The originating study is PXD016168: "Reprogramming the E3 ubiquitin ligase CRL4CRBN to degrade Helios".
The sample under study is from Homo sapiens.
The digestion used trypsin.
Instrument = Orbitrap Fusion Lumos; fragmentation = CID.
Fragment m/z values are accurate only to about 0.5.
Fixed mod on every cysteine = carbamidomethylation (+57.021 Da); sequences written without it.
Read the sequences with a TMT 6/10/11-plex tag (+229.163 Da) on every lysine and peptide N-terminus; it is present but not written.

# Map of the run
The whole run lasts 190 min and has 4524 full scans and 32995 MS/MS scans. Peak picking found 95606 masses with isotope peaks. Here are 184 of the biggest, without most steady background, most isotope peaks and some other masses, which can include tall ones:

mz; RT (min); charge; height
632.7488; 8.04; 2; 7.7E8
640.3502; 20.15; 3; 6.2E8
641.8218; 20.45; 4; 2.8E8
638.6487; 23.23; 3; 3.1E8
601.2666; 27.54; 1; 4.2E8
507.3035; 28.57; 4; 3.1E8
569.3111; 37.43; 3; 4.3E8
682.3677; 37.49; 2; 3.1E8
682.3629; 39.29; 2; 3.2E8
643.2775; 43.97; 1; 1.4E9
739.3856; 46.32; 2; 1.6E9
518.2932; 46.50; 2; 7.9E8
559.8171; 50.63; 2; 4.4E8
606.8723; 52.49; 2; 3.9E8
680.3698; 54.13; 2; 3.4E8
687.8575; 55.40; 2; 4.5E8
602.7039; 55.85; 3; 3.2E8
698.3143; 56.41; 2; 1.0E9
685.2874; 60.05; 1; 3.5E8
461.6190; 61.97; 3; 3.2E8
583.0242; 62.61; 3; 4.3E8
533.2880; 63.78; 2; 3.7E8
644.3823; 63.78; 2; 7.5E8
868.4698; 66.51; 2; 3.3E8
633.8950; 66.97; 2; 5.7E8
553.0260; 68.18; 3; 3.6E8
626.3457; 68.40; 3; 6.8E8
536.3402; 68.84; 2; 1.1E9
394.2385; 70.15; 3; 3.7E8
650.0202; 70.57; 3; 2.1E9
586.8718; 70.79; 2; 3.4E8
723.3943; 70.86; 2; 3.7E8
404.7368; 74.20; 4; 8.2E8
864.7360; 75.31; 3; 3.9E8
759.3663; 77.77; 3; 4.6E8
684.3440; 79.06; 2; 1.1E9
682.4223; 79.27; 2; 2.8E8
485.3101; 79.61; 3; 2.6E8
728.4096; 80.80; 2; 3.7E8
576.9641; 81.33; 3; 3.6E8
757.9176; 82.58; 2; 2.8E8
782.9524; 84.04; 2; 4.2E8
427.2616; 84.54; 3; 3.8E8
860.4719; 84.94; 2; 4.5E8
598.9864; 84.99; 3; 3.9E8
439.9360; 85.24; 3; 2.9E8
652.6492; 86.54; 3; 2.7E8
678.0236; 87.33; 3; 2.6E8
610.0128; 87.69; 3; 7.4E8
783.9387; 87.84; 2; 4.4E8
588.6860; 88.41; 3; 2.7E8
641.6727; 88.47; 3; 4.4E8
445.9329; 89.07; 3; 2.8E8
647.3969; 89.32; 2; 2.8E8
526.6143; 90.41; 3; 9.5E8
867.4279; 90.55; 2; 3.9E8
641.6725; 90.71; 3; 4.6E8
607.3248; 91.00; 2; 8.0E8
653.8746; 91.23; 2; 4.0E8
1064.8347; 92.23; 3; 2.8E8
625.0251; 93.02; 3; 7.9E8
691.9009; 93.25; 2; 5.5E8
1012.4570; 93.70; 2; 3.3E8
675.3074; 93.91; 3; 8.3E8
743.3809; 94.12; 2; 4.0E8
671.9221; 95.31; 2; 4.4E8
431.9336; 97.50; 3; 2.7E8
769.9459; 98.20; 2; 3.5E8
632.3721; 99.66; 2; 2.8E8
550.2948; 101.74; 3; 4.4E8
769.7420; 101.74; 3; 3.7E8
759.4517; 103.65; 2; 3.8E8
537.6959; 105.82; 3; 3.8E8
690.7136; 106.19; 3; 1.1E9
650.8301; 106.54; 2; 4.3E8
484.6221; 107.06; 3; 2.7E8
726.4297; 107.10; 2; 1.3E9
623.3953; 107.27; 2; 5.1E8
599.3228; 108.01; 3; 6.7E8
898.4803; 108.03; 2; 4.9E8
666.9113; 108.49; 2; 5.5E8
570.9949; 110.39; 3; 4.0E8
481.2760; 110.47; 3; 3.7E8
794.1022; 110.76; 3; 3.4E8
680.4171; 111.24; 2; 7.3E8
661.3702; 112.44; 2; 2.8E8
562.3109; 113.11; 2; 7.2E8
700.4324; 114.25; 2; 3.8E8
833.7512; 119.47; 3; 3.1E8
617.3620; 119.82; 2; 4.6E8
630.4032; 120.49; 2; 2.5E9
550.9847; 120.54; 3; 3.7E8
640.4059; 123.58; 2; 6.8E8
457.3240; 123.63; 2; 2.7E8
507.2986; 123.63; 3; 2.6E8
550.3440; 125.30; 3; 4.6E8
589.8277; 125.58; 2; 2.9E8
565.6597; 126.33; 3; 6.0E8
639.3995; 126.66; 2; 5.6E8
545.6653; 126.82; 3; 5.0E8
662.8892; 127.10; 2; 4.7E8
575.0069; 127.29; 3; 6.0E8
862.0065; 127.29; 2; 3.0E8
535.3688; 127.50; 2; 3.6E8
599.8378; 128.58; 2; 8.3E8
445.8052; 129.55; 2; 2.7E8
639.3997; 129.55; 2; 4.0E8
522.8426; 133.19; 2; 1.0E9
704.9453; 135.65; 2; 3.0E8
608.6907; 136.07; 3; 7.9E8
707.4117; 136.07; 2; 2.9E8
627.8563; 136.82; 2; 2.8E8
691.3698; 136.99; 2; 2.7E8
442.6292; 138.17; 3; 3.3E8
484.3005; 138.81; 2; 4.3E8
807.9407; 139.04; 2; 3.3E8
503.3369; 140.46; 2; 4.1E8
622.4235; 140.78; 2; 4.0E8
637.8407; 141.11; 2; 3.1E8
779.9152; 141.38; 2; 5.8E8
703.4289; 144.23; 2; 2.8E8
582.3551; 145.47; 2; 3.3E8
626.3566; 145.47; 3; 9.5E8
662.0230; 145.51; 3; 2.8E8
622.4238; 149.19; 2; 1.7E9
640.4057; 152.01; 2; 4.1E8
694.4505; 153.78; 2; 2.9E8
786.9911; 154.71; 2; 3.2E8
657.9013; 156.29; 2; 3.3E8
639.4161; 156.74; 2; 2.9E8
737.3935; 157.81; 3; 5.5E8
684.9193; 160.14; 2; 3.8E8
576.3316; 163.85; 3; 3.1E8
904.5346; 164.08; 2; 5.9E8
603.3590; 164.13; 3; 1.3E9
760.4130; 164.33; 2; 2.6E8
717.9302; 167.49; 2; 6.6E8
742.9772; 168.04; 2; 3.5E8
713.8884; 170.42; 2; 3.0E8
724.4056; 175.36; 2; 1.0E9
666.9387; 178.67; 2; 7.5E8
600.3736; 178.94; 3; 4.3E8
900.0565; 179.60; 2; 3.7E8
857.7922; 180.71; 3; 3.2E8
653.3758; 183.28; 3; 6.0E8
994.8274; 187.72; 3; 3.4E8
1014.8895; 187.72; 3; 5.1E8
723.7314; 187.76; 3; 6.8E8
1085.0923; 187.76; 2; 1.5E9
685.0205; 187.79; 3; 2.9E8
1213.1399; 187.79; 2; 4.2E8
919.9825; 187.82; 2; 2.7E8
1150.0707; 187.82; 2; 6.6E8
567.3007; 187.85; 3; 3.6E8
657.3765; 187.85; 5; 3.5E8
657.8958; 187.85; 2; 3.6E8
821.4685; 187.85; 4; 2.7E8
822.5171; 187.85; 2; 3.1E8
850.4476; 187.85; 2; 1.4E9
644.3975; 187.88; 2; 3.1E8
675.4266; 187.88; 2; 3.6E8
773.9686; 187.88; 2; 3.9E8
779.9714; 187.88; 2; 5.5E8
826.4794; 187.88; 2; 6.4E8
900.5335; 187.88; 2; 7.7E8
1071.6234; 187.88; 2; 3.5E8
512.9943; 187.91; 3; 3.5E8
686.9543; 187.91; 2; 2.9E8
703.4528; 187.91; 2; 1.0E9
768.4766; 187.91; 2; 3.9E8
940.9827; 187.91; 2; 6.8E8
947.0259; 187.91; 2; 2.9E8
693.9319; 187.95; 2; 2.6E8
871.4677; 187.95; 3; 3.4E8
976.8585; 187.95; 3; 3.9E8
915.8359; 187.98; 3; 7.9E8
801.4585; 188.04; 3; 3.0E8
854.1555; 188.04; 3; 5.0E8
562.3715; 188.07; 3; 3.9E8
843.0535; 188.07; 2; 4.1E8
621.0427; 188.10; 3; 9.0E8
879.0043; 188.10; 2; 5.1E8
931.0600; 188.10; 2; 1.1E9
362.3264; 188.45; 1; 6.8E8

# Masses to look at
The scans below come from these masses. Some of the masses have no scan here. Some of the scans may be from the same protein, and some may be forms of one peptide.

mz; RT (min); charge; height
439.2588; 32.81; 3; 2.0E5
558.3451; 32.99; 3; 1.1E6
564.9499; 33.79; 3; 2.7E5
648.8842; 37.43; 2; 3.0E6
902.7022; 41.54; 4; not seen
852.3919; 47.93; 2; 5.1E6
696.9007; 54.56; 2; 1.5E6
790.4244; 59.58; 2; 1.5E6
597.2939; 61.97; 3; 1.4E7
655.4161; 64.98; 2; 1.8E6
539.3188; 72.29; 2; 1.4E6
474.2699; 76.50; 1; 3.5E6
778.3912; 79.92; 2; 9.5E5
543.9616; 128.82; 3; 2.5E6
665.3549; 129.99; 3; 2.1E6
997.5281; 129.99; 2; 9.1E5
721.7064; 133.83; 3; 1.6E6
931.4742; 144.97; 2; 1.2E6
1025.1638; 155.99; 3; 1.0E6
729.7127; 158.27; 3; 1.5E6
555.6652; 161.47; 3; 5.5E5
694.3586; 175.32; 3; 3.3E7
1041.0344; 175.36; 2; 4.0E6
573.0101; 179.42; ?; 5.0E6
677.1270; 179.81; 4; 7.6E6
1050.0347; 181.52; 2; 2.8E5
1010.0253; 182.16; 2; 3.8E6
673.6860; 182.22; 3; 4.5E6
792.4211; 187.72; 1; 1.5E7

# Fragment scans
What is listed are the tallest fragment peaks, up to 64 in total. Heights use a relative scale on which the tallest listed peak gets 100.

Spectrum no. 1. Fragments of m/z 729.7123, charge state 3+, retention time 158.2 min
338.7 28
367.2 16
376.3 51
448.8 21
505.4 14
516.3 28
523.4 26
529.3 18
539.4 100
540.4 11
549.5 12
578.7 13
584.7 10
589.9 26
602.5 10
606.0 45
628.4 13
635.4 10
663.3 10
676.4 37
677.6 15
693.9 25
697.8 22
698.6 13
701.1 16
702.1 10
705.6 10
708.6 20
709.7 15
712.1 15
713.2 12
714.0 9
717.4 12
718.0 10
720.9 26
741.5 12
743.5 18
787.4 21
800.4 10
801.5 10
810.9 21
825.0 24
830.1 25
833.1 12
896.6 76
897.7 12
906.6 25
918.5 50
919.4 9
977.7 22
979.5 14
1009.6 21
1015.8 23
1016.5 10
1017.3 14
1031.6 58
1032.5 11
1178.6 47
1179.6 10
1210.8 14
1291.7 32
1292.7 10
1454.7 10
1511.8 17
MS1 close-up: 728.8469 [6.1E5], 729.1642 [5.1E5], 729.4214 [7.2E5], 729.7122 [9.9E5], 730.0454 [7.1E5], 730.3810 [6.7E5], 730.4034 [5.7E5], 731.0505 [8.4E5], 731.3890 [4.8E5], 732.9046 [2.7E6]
Match: PSDEEMLFIYGHYK [very high, 99%]
Protein: Acyl-CoA-binding protein (DBI, P07108)
Matched peaks: 367.2 y_4++, 376.3 y_1, 448.8 y_5++, 505.4 y_6++, 516.3 b_7++, 529.3 b_3, 539.4 y_2, 540.4 y_2 13C, 589.9 b_8++, 635.4 y_8++, 676.4 y_3, 677.6 y_3 13C, 701.1 y_9++, 787.4 b_5, 825.0 b_12++, 830.1 y_11++, 896.6 y_5, 897.7 y_5 13C, 906.6 b_13++, 918.5 b_6, 919.4 b_6 13C, 1009.6 y_6, 1031.6 b_7, 1032.5 b_7 13C, 1178.6 b_8, 1179.6 b_8 13C, 1291.7 b_9, 1292.7 b_9 13C, 1454.7 b_10, 1511.8 b_11

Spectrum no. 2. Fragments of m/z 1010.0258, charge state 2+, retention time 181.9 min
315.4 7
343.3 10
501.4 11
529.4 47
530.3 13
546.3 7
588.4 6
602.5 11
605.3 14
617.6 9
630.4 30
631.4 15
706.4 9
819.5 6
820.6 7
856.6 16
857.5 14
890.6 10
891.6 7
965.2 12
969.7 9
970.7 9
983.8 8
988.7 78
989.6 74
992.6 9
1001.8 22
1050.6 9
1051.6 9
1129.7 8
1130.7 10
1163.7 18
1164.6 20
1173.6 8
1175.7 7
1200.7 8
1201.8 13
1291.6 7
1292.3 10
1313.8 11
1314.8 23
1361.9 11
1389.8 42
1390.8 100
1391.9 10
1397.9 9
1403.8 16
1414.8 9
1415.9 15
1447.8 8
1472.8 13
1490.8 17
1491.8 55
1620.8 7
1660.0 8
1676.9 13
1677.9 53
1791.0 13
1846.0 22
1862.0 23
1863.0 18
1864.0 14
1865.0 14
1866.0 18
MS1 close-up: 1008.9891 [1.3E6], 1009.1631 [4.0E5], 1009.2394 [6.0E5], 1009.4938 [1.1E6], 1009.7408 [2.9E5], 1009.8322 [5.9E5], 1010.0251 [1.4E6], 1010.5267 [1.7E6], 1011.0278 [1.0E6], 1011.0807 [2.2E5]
Match: IGETPELCALTGPFER [very high, 99%]
Protein: tRNA wybutosine-synthesizing protein 4 (LCMT2, O60294)
Matched peaks: 315.4 a_1, 343.3 b_1, 501.4 a_3, 529.4 b_3, 588.4 y_5-NH3, 602.5 a_4, 605.3 y_5, 630.4 b_4, 631.4 b_4 13C, 706.4 y_6, 819.5 y_7, 856.6 b_6, 890.6 y_8, 891.6 y_8 13C, 969.7 b_7, 1050.6 y_9, 1129.7 b_8, 1163.7 y_10, 1200.7 b_9, 1313.8 b_10, 1389.8 y_12, 1414.8 b_11, 1472.8 y_13-H2O, 1490.8 y_13, 1676.9 y_15

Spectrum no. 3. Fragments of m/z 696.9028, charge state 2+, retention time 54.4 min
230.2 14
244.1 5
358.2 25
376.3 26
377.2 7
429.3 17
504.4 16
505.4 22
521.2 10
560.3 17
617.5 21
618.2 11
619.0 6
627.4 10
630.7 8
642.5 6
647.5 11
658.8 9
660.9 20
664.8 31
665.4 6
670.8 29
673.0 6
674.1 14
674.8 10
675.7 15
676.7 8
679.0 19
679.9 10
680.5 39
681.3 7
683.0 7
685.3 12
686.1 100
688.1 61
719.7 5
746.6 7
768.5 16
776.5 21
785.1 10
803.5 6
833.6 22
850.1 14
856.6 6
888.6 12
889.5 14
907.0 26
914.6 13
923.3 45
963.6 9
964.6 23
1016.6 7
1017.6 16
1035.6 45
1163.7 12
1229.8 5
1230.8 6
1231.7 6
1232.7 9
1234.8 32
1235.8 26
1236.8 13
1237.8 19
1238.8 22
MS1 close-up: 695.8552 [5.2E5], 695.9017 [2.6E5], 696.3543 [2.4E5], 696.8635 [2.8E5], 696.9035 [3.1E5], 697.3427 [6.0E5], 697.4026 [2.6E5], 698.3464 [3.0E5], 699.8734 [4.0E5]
Match: QAMSELQK [very high, 99%]
Protein: Protein CBFA2T3 (CBFA2T3, O75081)
Matched peaks: 358.2 b_1, 376.3 y_1, 377.2 y_1 13C, 429.3 b_2, 504.4 y_2, 560.3 b_3, 617.5 y_3, 647.5 b_4, 688.1 prec-H2O++, 746.6 y_4, 776.5 b_5, 833.6 y_5, 889.5 b_6, 964.6 y_6, 1017.6 b_7, 1035.6 y_7

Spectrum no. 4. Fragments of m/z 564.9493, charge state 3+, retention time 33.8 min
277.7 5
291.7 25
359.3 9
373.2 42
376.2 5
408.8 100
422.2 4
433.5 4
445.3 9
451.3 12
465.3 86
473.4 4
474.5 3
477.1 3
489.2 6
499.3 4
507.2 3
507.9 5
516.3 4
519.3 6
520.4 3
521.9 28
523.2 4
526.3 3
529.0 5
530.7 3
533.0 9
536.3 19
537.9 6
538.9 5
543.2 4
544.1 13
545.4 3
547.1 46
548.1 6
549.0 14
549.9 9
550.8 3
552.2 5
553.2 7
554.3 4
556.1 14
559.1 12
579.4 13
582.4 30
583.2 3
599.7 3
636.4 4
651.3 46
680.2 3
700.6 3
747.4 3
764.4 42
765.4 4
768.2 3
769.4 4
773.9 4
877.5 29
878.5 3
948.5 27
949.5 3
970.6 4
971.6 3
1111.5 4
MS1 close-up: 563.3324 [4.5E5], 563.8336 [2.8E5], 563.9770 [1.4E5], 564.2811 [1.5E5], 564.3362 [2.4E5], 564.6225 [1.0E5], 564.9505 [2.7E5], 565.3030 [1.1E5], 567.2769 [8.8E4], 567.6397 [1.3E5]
Match: SQHYALLDNSCR [very high, 99%]
Protein: Vacuolar protein sorting-associated protein 52 homolog (VPS52, Q8N1B4)
Matched peaks: 291.7 b_3++, 373.2 b_4++, 408.8 b_5++, 422.2 y_3, 445.3 b_2, 465.3 b_6++, 519.3 y_4-NH3, 521.9 b_7++, 536.3 y_4, 556.1 y_9++, 559.1 prec-H2O+++, 579.4 b_8++, 582.4 b_3, 583.2 b_3 13C, 636.4 b_9++, 651.3 y_5, 747.4 y_6-NH3, 764.4 y_6, 765.4 y_6 13C, 877.5 y_7, 878.5 y_7 13C, 948.5 y_8, 949.5 y_8 13C, 1111.5 y_9

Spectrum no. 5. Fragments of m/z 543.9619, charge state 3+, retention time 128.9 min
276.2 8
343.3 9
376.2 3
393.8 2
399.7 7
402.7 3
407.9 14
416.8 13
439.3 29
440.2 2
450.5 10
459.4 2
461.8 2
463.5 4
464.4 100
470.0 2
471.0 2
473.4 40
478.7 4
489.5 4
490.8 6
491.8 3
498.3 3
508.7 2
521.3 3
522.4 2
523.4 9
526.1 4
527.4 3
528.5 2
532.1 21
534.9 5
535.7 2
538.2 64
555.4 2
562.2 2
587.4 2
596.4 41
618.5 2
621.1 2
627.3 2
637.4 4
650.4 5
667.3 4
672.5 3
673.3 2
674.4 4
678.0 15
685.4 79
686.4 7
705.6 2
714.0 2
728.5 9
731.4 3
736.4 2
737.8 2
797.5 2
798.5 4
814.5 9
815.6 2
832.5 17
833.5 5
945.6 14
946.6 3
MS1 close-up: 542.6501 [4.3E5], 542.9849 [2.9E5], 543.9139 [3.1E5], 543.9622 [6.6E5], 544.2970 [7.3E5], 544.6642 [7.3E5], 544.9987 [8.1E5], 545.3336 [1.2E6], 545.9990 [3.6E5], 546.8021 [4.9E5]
Match: TDVEGTLFVYTR [very high, 99%]
Protein: mRNA-decapping enzyme 1B (DCP1B, Q8IZD4)
Matched peaks: 276.2 y_2, 343.3 y_5++, 407.9 b_6-H2O++, 416.8 b_6++, 439.3 y_3, 440.2 y_3 13C, 450.5 y_7++, 464.4 b_7-H2O++, 473.4 b_7++, 596.4 b_9++, 650.4 y_11++, 674.4 b_4, 678.0 b_10++, 685.4 y_5, 686.4 y_5 13C, 728.5 b_11++, 731.4 b_5, 798.5 y_6, 814.5 b_6-H2O, 815.6 b_6-H2O 13C, 832.5 b_6, 833.5 b_6 13C, 945.6 b_7, 946.6 b_7 13C

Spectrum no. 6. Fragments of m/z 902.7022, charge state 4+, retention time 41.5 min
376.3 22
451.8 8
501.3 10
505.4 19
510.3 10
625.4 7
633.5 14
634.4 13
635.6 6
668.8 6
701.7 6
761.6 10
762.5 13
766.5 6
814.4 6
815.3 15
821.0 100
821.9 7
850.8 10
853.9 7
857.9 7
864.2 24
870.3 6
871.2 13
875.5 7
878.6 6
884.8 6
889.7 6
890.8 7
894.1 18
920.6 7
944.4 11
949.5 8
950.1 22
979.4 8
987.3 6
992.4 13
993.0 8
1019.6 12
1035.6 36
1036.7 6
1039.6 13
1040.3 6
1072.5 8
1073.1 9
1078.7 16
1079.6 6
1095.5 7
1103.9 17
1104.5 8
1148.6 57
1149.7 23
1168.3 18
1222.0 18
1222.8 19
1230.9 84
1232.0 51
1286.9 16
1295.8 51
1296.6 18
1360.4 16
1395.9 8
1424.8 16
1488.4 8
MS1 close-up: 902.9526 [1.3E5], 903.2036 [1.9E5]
Match: ATCQETVEPPQTLHQQQ(+0.98)QQQQQQQEK [very low, 35%]; else ATCQETVEPPQTLHQQQQ(+0.98)QQQQQQEK [very low, 20%]; else ATCQETVEPPQTLHQQQQQ(+0.98)QQQQQEK [very low, 10%]; else ATCQETVEPPQTLHQQ(+0.98)QQQQQQQQEK [very low, 10%]
These differ only in where the modification sits.
Protein: mRNA-decapping enzyme 1B (DCP1B, Q8IZD4), if the peptide is right
Matched peaks under the best match: 376.3 y_1, 505.4 y_2, 510.3 b_7++, 633.5 y_3, 701.7 y_9++, 761.6 y_4, 821.0 y_18+++, 864.2 y_19+++, 889.7 y_5, 894.1 y_12++, 920.6 b_6, 1019.6 b_7, 1039.6 b_16++, 1148.6 b_8, 1149.7 b_8 13C, 1168.3 b_18++, 1230.9 y_18++, 1360.4 b_21++, 1488.4 b_23++

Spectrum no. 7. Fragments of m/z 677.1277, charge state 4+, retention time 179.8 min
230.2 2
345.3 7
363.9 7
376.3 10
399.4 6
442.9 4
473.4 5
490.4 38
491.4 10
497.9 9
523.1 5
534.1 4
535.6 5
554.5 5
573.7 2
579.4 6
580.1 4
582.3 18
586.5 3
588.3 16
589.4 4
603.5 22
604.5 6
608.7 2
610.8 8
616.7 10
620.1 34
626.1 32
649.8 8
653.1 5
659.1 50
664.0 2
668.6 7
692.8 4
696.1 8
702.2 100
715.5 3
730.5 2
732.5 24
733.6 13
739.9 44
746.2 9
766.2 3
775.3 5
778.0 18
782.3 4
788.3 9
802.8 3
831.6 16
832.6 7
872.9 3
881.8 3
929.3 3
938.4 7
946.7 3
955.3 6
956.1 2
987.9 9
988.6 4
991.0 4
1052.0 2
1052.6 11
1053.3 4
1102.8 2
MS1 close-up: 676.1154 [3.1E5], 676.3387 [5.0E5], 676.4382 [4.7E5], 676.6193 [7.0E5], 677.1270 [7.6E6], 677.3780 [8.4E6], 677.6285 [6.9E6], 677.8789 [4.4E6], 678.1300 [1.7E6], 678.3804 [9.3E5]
Match: DPFHASCLPVHIGTLVELNK [very high, 99%]
Protein: Cell division cycle protein 16 homolog (CDC16, Q13042)
Matched peaks: 345.3 b_1, 363.9 b_4++, 376.3 y_1, 399.4 b_5++, 442.9 b_6++, 490.4 y_2, 491.4 y_2 13C, 497.9 b_11+++, 579.4 b_8++, 586.5 y_3-NH3, 588.3 b_14+++, 603.5 y_3, 604.5 y_3 13C, 626.1 b_15+++, 659.1 b_16+++, 702.2 b_17+++, 715.5 y_4-NH3, 732.5 y_4, 733.6 y_4 13C, 739.9 b_18+++, 746.2 b_11++, 788.3 y_19+++, 831.6 y_5, 832.6 y_5 13C, 955.3 y_15++, 987.9 b_16++, 1102.8 y_8

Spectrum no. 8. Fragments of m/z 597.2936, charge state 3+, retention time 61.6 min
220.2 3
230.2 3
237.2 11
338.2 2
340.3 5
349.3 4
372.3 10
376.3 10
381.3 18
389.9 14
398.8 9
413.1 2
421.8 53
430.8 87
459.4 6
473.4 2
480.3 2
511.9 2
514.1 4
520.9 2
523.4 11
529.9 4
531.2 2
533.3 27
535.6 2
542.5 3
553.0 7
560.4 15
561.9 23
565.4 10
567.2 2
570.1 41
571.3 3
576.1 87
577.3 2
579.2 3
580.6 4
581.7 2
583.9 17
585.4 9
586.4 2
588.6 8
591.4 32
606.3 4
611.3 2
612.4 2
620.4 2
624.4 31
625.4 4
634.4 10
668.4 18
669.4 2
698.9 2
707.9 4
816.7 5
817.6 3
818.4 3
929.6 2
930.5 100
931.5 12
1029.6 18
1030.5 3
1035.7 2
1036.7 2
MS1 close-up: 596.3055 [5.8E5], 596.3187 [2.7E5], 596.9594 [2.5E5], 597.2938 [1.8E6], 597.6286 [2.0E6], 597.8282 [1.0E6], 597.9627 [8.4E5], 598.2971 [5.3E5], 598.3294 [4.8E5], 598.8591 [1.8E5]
Match: CYDFDVHTM(+15.99)K [very high, 99%]
Protein: Cell division cycle protein 16 homolog (CDC16, Q13042)
Matched peaks: 376.3 y_1, 381.3 y_4++, 421.8 y_5-H2O++, 430.8 y_5++, 523.4 y_2, 561.9 y_7++, 583.9 b_7++, 591.4 prec-H2O+++, 606.3 y_3-H2O, 624.4 y_3, 634.4 b_8++, 668.4 b_3, 669.4 b_3 13C, 698.9 b_9-H2O++, 707.9 b_9++, 930.5 b_5, 931.5 b_5 13C, 1029.6 b_6, 1030.5 b_6 13C

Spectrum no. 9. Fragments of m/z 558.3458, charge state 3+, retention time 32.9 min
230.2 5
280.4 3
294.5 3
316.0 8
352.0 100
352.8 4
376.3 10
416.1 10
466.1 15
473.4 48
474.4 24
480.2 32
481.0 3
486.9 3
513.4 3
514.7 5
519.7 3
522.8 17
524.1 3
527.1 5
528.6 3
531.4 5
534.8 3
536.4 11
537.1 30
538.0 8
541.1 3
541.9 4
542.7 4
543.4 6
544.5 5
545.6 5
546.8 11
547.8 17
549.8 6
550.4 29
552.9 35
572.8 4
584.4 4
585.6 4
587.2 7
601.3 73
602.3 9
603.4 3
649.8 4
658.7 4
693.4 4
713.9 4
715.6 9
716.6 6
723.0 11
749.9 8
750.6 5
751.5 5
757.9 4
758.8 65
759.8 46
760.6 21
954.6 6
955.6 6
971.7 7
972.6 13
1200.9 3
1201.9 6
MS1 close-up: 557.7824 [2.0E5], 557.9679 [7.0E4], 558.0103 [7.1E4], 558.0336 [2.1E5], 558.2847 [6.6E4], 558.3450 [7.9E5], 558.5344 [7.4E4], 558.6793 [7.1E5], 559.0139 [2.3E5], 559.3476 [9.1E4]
Match: KDQQLEPK [very high, 99%]
Protein: Stromal membrane-associated protein 1 (SMAP1, Q8IYB5)
Matched peaks: 352.0 b_2++, 376.3 y_1, 416.1 b_3++, 473.4 y_2, 480.2 b_4++, 536.4 b_5++, 584.4 y_3-H2O, 601.3 b_6++, 715.6 y_4, 971.7 y_6, 1200.9 b_6

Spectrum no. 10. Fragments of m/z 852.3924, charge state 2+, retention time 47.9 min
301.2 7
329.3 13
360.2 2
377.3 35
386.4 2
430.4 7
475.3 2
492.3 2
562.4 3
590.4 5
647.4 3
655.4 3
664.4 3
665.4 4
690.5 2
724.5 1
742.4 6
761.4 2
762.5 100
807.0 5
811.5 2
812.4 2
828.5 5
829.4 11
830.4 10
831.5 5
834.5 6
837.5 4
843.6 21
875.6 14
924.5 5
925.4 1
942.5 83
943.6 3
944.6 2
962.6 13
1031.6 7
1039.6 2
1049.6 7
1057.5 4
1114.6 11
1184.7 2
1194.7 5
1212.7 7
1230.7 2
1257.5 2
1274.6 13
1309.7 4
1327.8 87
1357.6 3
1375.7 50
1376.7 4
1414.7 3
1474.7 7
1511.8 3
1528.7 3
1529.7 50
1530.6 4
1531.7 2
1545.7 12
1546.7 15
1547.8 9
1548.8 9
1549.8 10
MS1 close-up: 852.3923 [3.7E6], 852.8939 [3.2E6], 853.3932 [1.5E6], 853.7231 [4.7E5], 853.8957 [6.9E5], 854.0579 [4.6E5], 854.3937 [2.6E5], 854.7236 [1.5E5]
Match: VTCGDLSSYDSDR [very high, 99%]
Protein: tRNA (cytidine(32)/guanosine(34)-2'-O)-methyltransferase (FTSJ1, Q9UET6)
Matched peaks: 301.2 a_1, 329.3 b_1, 360.2 y_3-NH3, 377.3 y_3, 430.4 b_2, 475.3 y_4-NH3, 492.3 y_4, 562.4 a_3, 590.4 b_3, 647.4 b_4, 655.4 y_5, 724.5 y_6-H2O, 742.4 y_6, 762.5 b_5, 811.5 y_7-H2O, 812.4 y_7-NH3, 829.4 y_7, 843.6 prec-H2O++, 875.6 b_6, 924.5 y_8-H2O, 942.5 y_8, 943.6 y_8 13C, 962.6 b_7, 1031.6 b_8-H2O, 1039.6 y_9-H2O, 1049.6 b_8, 1057.5 y_9, 1114.6 y_10, 1194.7 b_9-H2O, 1212.7 b_9, 1257.5 y_11-NH3, 1274.6 y_11, 1309.7 b_10-H2O, 1327.8 b_10, 1357.6 y_12-H2O, 1375.7 y_12, 1376.7 y_12 13C, 1414.7 b_11, 1511.8 b_12-H2O, 1529.7 b_12, 1530.6 b_12 13C

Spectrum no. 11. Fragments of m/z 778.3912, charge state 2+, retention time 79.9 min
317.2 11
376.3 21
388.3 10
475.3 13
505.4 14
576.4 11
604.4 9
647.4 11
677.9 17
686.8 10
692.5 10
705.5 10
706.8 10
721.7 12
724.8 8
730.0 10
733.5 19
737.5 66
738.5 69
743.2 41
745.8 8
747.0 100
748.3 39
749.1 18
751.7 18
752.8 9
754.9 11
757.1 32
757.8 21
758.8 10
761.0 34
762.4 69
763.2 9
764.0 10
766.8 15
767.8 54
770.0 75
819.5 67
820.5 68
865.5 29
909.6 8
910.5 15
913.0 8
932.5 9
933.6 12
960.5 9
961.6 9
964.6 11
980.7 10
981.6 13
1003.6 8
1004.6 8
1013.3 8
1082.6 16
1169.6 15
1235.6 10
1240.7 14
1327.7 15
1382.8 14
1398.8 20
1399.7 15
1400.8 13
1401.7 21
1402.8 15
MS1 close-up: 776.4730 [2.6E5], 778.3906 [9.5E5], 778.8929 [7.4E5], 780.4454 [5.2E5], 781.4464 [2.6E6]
Match: SASTAGDIACAFR [very high, 99%]
Protein: SLIT-ROBO Rho GTPase-activating protein 2 (SRGAP2, O75044)
Matched peaks: 317.2 b_1, 388.3 b_2, 475.3 b_3, 576.4 b_4, 647.4 b_5, 737.5 y_6, 819.5 b_7, 909.6 y_8, 932.5 b_8, 980.7 y_9, 1003.6 b_9

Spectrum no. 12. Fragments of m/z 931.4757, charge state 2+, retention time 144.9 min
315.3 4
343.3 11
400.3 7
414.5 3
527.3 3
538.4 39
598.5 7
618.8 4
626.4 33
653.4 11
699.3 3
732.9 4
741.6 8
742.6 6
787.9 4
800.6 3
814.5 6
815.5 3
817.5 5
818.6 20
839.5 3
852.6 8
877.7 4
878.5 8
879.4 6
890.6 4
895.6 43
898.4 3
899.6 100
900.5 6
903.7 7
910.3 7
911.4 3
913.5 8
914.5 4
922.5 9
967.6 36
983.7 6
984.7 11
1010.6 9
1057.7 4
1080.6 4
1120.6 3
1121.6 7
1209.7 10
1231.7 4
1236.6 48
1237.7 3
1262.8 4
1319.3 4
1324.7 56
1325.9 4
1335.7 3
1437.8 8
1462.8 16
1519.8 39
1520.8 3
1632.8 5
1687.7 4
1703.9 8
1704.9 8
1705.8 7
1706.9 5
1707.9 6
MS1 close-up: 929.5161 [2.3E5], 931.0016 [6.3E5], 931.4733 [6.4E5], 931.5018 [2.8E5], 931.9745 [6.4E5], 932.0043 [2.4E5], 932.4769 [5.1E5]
Match: LGPEPEDLEDLYSR [very high, 99%]
Protein: 26S proteasome regulatory subunit 6B (PSMC4, P43686)
Matched peaks: 315.3 a_1, 343.3 b_1, 400.3 b_2, 538.4 y_4, 598.5 a_4, 618.8 y_10++, 626.4 b_4, 653.4 y_5, 852.6 b_6, 878.5 y_7-NH3, 879.4 y_7-NH3 13C, 895.6 y_7, 922.5 prec-H2O++, 967.6 b_7, 1010.6 y_8, 1080.6 b_8, 1121.6 y_9-H2O, 1209.7 b_9, 1236.6 y_10, 1237.7 y_10 13C, 1324.7 b_10, 1325.9 b_10 13C, 1437.8 b_11, 1462.8 y_12, 1519.8 y_13, 1520.8 y_13 13C

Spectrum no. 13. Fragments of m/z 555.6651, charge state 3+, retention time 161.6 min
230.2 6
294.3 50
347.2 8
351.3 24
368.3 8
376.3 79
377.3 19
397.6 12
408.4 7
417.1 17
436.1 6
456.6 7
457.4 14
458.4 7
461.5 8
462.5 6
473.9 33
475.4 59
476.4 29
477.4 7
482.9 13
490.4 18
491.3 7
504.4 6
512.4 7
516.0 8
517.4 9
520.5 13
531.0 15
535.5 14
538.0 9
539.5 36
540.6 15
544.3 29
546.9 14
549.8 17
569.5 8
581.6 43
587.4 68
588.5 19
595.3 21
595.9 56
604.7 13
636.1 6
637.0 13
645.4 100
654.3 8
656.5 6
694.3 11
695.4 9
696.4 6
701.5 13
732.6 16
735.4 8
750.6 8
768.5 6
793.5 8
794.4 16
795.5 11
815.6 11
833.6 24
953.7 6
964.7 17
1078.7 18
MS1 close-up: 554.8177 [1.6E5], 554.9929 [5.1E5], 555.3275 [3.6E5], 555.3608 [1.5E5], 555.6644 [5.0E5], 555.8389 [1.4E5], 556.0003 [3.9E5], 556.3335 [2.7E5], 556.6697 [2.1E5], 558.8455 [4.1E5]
Match: ILLYTMNPNK [very high, 99%]
Protein: General transcription and DNA repair factor IIH helicase/translocase subunit XPB (ERCC3, P19447)
Matched peaks: 294.3 y_3++, 351.3 y_4++, 376.3 y_1, 377.3 y_1 13C, 456.6 b_2, 473.9 b_6-H2O++, 482.9 b_6++, 490.4 y_2, 491.3 y_2 13C, 531.0 b_7-H2O++, 549.8 prec-H2O+++, 569.5 b_3, 587.4 y_3, 645.4 b_9++, 701.5 y_4, 732.6 b_4, 815.6 b_5-H2O or y_5-NH3, 833.6 b_5, 964.7 b_6, 1078.7 b_7

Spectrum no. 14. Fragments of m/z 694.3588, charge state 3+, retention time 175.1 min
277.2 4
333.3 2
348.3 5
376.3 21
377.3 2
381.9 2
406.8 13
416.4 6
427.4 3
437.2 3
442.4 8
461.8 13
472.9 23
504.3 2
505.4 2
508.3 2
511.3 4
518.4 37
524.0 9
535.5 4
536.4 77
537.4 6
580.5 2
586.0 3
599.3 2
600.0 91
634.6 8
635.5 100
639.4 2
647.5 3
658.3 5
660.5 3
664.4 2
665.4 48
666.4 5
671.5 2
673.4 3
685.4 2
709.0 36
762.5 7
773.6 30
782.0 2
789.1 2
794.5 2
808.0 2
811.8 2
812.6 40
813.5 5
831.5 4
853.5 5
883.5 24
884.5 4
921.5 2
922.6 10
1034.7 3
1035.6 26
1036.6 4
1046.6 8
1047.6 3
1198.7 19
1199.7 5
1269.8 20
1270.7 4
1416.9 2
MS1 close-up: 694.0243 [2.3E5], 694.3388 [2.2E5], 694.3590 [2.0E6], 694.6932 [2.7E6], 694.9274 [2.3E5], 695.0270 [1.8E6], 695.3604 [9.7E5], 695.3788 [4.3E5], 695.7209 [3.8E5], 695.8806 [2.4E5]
Match: QYIQCLYAFECK [very high, 99%]
Protein: AT-rich interactive domain-containing protein 1A (ARID1A, O14497)
Matched peaks: 333.3 y_3++, 376.3 y_1, 377.3 y_1 13C, 406.8 y_4++, 442.4 y_5++, 461.8 b_5++, 504.3 b_2-NH3, 518.4 b_6++ or y_2-H2O, 524.0 y_6++, 536.4 y_2, 537.4 y_2 13C, 600.0 b_7++, 634.6 b_3, 635.5 b_8++, 647.5 y_3-H2O, 660.5 y_8++, 665.4 y_3, 666.4 y_3 13C, 709.0 b_9++, 762.5 b_4, 773.6 b_10++, 794.5 y_4-H2O, 812.6 y_4, 813.5 y_4 13C, 883.5 y_5, 884.5 y_5 13C, 922.6 b_5, 1035.6 b_6, 1036.6 b_6 13C, 1046.6 y_6, 1047.6 y_6 13C, 1198.7 b_7, 1199.7 b_7 13C, 1269.8 b_8, 1270.7 b_8 13C, 1416.9 b_9

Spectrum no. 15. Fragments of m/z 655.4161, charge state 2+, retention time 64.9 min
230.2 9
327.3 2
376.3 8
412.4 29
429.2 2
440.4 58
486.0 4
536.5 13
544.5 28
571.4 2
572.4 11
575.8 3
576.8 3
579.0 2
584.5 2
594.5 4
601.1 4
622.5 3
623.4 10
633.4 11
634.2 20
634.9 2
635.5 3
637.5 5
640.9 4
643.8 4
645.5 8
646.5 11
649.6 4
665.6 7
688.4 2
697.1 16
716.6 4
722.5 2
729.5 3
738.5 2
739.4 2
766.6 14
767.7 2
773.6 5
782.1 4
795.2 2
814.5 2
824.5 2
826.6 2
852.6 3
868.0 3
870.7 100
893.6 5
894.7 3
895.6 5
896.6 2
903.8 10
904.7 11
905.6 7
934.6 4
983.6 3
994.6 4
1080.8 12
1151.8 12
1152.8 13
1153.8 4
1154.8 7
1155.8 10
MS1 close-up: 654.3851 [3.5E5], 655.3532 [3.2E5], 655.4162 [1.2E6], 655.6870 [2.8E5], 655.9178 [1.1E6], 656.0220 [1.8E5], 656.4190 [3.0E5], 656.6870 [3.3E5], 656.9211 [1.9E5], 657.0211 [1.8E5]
Match: PLPGATPAK [very high, 99%]
Protein: tRNA selenocysteine 1-associated protein 1 (TRNAU1AP, Q9NX07)
Matched peaks: 327.3 b_1, 376.3 y_1, 412.4 a_2, 440.4 b_2, 544.5 y_3, 594.5 b_4, 637.5 a_5, 645.5 y_4, 646.5 prec-H2O++, 665.6 b_5, 716.6 y_5, 738.5 a_6, 766.6 b_6, 767.7 b_6 13C, 773.6 y_6, 852.6 y_7-H2O, 870.7 y_7, 934.6 b_8, 983.6 y_8

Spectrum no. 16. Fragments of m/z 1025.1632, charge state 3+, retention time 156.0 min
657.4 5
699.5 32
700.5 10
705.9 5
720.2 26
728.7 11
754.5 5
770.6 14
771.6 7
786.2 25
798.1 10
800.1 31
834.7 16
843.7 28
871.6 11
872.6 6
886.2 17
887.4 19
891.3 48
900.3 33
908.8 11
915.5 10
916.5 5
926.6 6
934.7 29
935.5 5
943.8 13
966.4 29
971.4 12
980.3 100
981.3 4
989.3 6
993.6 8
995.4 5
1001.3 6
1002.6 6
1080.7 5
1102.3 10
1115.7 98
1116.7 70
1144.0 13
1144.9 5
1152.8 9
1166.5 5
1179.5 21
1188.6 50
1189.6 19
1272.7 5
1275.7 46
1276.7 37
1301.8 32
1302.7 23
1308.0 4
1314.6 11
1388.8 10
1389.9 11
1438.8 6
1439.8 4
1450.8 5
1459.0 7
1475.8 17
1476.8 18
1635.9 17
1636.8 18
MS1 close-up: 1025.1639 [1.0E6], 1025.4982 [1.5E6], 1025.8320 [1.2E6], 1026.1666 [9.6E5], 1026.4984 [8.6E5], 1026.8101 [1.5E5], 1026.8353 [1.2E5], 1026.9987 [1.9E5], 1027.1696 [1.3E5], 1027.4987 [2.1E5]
Match: GCPLEESGELHCSLCPFTAPAATALR [very high, 99%]
Protein: Zinc finger protein 142 (ZNF142, P52746)
Matched peaks: 657.4 b_4, 699.5 y_7, 700.5 y_7 13C, 720.2 b_11++, 770.6 y_8, 771.6 y_8 13C, 800.1 b_12++, 834.7 b_13-H2O++, 843.7 b_13++, 871.6 y_9, 872.6 y_9 13C, 887.4 y_16++, 891.3 b_14-H2O++, 900.3 b_14++, 915.5 b_6, 916.5 b_6 13C, 934.7 y_17-H2O++, 943.8 y_17++, 980.3 b_15++, 1002.6 b_7, 1102.3 b_17++, 1115.7 y_11, 1116.7 y_11 13C, 1152.8 b_18++, 1188.6 b_9, 1189.6 b_9 13C, 1275.7 y_12, 1276.7 y_12 13C, 1301.8 b_10, 1302.7 b_10 13C, 1314.6 y_24++, 1388.8 y_13, 1389.9 y_13 13C, 1438.8 b_11, 1439.8 b_11 13C, 1475.8 y_14, 1476.8 y_14 13C, 1635.9 y_15, 1636.8 y_15 13C

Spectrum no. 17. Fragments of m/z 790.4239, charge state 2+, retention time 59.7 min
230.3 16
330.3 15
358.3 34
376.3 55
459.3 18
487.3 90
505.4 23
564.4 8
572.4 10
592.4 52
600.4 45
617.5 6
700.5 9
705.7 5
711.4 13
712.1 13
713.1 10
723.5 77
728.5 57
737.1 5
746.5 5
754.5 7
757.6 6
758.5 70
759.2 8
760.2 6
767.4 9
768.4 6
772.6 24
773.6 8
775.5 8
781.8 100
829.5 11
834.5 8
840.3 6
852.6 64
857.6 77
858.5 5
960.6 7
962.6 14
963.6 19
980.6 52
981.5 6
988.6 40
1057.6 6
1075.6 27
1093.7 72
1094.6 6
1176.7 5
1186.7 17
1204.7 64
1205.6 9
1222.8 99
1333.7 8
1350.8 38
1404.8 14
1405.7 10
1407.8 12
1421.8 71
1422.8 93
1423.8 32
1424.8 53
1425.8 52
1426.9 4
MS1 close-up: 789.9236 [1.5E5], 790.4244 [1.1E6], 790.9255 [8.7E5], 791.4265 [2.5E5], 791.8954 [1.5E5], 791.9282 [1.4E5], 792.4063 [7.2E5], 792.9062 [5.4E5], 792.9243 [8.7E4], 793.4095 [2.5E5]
Match: QELQEMSEK [very high, 99%]
Protein: Chondroitin sulfate N-acetylgalactosaminyltransferase 2 (CSGALNACT2, Q8N6G5)
Matched peaks: 330.3 a_1, 358.3 b_1, 376.3 y_1, 459.3 a_2, 487.3 b_2, 505.4 y_2, 572.4 a_3, 592.4 y_3, 600.4 b_3, 700.5 a_4, 711.4 b_4-NH3, 723.5 y_4, 728.5 b_4, 781.8 prec-H2O++, 829.5 a_5, 834.5 y_5-H2O, 852.6 y_5, 857.6 b_5, 858.5 b_5 13C, 960.6 a_6, 962.6 y_6-H2O, 963.6 y_6-NH3, 980.6 y_6, 981.5 y_6 13C, 988.6 b_6, 1057.6 b_7-H2O, 1075.6 b_7, 1093.7 y_7, 1094.6 y_7 13C, 1176.7 a_8, 1186.7 b_8-H2O, 1204.7 b_8, 1205.6 b_8 13C, 1222.8 y_8

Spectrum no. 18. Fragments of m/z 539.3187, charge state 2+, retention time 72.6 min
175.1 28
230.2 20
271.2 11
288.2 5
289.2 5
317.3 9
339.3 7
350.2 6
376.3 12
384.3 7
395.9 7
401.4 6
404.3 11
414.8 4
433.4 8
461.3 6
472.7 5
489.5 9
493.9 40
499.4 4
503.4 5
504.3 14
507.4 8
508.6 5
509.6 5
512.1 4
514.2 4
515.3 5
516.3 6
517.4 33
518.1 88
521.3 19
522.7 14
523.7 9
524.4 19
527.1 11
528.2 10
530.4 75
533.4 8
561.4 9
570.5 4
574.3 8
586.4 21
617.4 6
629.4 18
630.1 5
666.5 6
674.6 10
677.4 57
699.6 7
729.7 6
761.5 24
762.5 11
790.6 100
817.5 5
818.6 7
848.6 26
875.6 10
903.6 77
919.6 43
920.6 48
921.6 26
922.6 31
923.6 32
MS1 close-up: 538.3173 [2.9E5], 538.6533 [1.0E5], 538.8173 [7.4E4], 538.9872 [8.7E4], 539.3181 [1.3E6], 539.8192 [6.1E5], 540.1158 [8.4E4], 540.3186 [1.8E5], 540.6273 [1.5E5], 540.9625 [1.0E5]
Match: SSICLLR [very high, 99%]
Protein: Cell division cycle protein 16 homolog (CDC16, Q13042) (or a close relative)
Matched peaks: 175.1 y_1, 271.2 y_2-NH3, 288.2 y_2, 317.3 b_1, 376.3 a_2, 384.3 y_3-NH3, 401.4 y_3, 404.3 b_2, 489.5 a_3, 499.4 b_3-H2O, 517.4 b_3, 530.4 prec-H2O++, 561.4 y_4, 674.6 y_5, 677.4 b_4, 761.5 y_6, 762.5 y_6 13C, 790.6 b_5, 875.6 a_6, 903.6 b_6

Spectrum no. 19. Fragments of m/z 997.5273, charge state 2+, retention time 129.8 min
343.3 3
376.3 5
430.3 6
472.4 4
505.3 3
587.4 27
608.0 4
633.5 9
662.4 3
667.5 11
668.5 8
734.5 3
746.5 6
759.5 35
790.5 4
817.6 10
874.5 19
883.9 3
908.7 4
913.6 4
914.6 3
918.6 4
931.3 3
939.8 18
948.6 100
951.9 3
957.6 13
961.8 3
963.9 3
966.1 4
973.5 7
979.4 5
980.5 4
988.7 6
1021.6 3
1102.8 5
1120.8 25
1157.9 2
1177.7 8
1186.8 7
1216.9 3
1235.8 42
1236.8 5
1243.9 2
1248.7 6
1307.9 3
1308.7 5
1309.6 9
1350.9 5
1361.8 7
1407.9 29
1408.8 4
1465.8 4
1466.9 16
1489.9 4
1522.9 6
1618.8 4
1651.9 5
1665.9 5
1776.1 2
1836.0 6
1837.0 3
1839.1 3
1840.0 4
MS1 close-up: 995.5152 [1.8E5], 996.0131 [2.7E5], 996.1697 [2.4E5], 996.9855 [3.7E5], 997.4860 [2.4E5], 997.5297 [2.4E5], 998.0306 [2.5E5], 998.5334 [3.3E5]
Match: IEDGN(+0.98)DFGVAIQEK [very high, 99%]
Protein: Proteasome activator complex subunit 2 (PSME2, Q9UL46)
Matched peaks: 343.3 b_1, 376.3 y_1, 472.4 b_2, 505.3 y_2, 587.4 b_3, 633.5 y_3, 746.5 y_4, 759.5 b_5, 817.6 y_5, 874.5 b_6, 988.7 prec-H2O++, 1021.6 b_7, 1102.8 y_8-H2O, 1120.8 y_8, 1177.7 b_9, 1235.8 y_9, 1236.8 y_9 13C, 1248.7 b_10, 1350.9 y_10, 1361.8 b_11, 1407.9 y_11, 1408.8 y_11 13C, 1489.9 b_12, 1522.9 y_12, 1618.8 b_13, 1651.9 y_13

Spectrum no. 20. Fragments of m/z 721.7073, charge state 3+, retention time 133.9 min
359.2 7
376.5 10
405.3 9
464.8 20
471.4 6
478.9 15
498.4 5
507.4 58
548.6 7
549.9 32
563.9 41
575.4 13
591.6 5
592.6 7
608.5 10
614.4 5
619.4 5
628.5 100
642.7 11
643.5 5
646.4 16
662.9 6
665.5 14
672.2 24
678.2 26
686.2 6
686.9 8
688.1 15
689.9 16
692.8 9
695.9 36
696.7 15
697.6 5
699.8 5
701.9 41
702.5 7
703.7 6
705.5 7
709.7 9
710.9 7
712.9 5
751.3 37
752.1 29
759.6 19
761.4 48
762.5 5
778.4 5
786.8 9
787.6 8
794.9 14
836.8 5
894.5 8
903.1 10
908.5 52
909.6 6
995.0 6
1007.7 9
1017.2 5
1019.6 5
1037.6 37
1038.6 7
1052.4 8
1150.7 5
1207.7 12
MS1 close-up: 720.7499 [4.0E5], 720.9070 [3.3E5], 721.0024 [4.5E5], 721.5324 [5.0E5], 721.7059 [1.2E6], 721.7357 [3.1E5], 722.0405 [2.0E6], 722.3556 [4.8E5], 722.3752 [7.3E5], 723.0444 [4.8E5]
Match: IQHGSGFGIEFN(+0.98)ATDALR [very high, 99%]
Protein: TIP41-like protein (TIPRL, O75663)
Matched peaks: 359.2 y_3, 405.3 b_6++, 471.4 b_2, 478.9 b_7++, 507.4 b_8++, 563.9 b_9++, 575.4 y_5, 608.5 b_3, 619.4 b_10-H2O++, 628.5 b_10++, 646.4 y_6, 665.5 b_4, 678.2 y_12++, 701.9 b_11++, 759.6 b_12++, 761.4 y_7, 762.5 y_7 13C, 778.4 y_15++, 794.9 b_13++, 903.1 b_15++, 908.5 y_8, 909.6 y_8 13C, 1019.6 y_9-H2O, 1037.6 y_9, 1038.6 y_9 13C, 1150.7 y_10, 1207.7 y_11

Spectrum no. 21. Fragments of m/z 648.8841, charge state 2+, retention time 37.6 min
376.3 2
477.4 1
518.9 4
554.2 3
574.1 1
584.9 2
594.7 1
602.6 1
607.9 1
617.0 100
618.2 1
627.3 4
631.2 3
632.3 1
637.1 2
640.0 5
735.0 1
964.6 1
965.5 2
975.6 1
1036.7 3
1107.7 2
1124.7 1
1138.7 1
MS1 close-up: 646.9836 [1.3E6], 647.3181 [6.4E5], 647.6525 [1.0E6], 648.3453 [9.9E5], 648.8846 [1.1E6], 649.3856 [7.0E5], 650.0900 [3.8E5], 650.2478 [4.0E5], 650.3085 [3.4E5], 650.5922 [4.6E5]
Match: ASTLAM(+15.99)TK [high, 90%]
Protein: Golgin subfamily A member 3 (GOLGA3, Q08378)
Matched peaks: 376.3 y_1, 477.4 y_2, 640.0 prec-H2O++

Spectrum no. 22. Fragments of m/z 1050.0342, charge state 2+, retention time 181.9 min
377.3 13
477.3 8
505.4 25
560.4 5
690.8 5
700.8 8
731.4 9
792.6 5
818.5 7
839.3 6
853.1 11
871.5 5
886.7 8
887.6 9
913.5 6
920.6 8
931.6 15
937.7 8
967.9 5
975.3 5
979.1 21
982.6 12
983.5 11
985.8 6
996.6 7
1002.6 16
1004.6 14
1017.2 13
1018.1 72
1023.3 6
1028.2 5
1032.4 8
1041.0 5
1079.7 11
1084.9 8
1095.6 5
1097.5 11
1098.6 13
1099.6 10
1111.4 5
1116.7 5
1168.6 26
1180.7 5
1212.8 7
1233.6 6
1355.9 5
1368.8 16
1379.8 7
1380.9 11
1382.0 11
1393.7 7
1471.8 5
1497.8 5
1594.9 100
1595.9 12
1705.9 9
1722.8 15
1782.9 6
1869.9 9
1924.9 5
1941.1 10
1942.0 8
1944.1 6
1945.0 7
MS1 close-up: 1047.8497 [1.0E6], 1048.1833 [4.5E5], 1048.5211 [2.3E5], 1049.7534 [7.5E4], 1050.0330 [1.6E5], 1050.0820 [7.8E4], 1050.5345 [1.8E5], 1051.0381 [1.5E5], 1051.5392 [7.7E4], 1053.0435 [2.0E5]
Match: FQPESIACACIYLAAR [very high, 99%]
Protein: Cyclin-L2 (CCNL2, Q96S94)
Matched peaks: 377.3 b_1, 477.3 a_2, 505.4 b_2, 731.4 b_4, 818.5 b_5, 853.1 y_15-H2O++, 913.5 b_6-H2O, 920.6 y_8-NH3, 931.6 b_6, 937.7 y_8, 1002.6 b_7, 1041.0 prec-H2O++, 1097.5 y_9, 1168.6 y_10, 1233.6 b_9, 1368.8 y_12, 1393.7 b_10, 1497.8 y_13, 1594.9 y_14, 1595.9 y_14 13C, 1705.9 y_15-NH3, 1722.8 y_15, 1782.9 b_13, 1924.9 b_15

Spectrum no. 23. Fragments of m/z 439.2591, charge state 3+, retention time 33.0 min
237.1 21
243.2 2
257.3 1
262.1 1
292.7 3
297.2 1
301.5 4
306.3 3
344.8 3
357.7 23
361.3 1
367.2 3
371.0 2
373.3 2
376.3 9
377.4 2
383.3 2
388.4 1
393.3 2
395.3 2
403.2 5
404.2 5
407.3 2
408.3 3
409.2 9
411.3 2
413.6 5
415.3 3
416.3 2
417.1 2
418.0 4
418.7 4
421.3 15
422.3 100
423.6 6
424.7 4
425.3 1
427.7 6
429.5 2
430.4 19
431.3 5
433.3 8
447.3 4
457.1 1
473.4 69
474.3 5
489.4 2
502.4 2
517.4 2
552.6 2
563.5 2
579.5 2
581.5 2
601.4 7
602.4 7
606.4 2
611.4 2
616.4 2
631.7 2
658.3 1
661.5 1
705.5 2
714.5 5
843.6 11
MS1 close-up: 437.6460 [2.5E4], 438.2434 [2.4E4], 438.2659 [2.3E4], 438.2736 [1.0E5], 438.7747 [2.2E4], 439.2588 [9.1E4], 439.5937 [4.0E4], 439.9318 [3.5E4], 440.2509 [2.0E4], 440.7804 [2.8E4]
Against scan 9, this peptide measures about 357.26 Da lighter. Shared peaks include scan 9's y_1 and y_2. Shifted by that mass, divided by the ion's charge: that scan's b_5++ to 357.7 (b_4++ here).
Match: DQQLEPK [very high, 99%]
Protein: Stromal membrane-associated protein 1 (SMAP1, Q8IYB5)
Matched peaks: 237.1 y_2++ or b_2++, 357.7 b_4++, 376.3 y_1, 377.4 y_1 13C, 422.3 y_5++ or b_5++, 433.3 prec-H2O+++, 473.4 y_2, 474.3 y_2 13C, 601.4 b_3, 602.4 y_3, 714.5 b_4, 843.6 y_5 or b_5

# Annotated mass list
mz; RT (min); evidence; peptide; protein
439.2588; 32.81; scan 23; DQQLEPK; SMAP1
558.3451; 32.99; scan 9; KDQQLEPK; SMAP1
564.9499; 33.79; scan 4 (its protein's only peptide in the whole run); SQHYALLDNSCR; VPS52 (rests on one peptide)
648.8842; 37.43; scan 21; ASTLAM(+15.99)TK; GOLGA3
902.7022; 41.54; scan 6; ATCQETVEPPQTLHQQQ(+0.98)QQQQQQQEK (only a guess); DCP1B, if the peptide is right
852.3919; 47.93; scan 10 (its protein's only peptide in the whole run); VTCGDLSSYDSDR; FTSJ1 (rests on one peptide)
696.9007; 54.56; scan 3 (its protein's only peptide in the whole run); QAMSELQK; CBFA2T3 (rests on one peptide)
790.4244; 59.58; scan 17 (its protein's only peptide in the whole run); QELQEMSEK; CSGALNACT2 (rests on one peptide)
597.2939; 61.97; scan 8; CYDFDVHTM(+15.99)K; CDC16
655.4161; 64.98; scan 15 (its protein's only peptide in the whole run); PLPGATPAK; TRNAU1AP (rests on one peptide)
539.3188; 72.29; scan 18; SSICLLR; CDC16 (or a close relative)
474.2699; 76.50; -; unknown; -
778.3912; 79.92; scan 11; SASTAGDIACAFR; SRGAP2
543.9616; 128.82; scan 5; TDVEGTLFVYTR; DCP1B
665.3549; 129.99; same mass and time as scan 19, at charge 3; IEDGN(+0.98)DFGVAIQEK; PSME2
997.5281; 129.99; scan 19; IEDGN(+0.98)DFGVAIQEK; PSME2
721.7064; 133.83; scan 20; IQHGSGFGIEFN(+0.98)ATDALR; TIPRL
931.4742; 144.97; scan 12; LGPEPEDLEDLYSR; PSMC4
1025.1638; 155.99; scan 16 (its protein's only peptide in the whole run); GCPLEESGELHCSLCPFTAPAATALR; ZNF142 (rests on one peptide)
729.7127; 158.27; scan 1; PSDEEMLFIYGHYK; DBI
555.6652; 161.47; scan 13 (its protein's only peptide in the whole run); ILLYTMNPNK; ERCC3 (rests on one peptide)
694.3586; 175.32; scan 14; QYIQCLYAFECK; ARID1A
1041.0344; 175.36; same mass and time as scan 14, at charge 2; QYIQCLYAFECK; ARID1A
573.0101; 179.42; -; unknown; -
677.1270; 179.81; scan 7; DPFHASCLPVHIGTLVELNK; CDC16
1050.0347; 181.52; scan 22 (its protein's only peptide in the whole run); FQPESIACACIYLAAR; CCNL2 (rests on one peptide)
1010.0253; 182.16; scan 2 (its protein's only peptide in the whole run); IGETPELCALTGPFER; LCMT2 (rests on one peptide)
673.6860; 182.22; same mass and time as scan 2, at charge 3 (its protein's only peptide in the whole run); IGETPELCALTGPFER; LCMT2 (rests on one peptide)
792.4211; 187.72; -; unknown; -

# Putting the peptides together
- Scans 7, 8 and 18: 3 peptides of Cell division cycle protein 16 homolog (CDC16, Q13042). These scans cover residues 130-136, 261-280 and 544-553 of its 620 residues. 1 of the peptides could also come from a close relative.
- Scans 9 and 23: 2 peptides of Stromal membrane-associated protein 1 (SMAP1, Q8IYB5). These scans cover residues 196-203 of its 467 residues.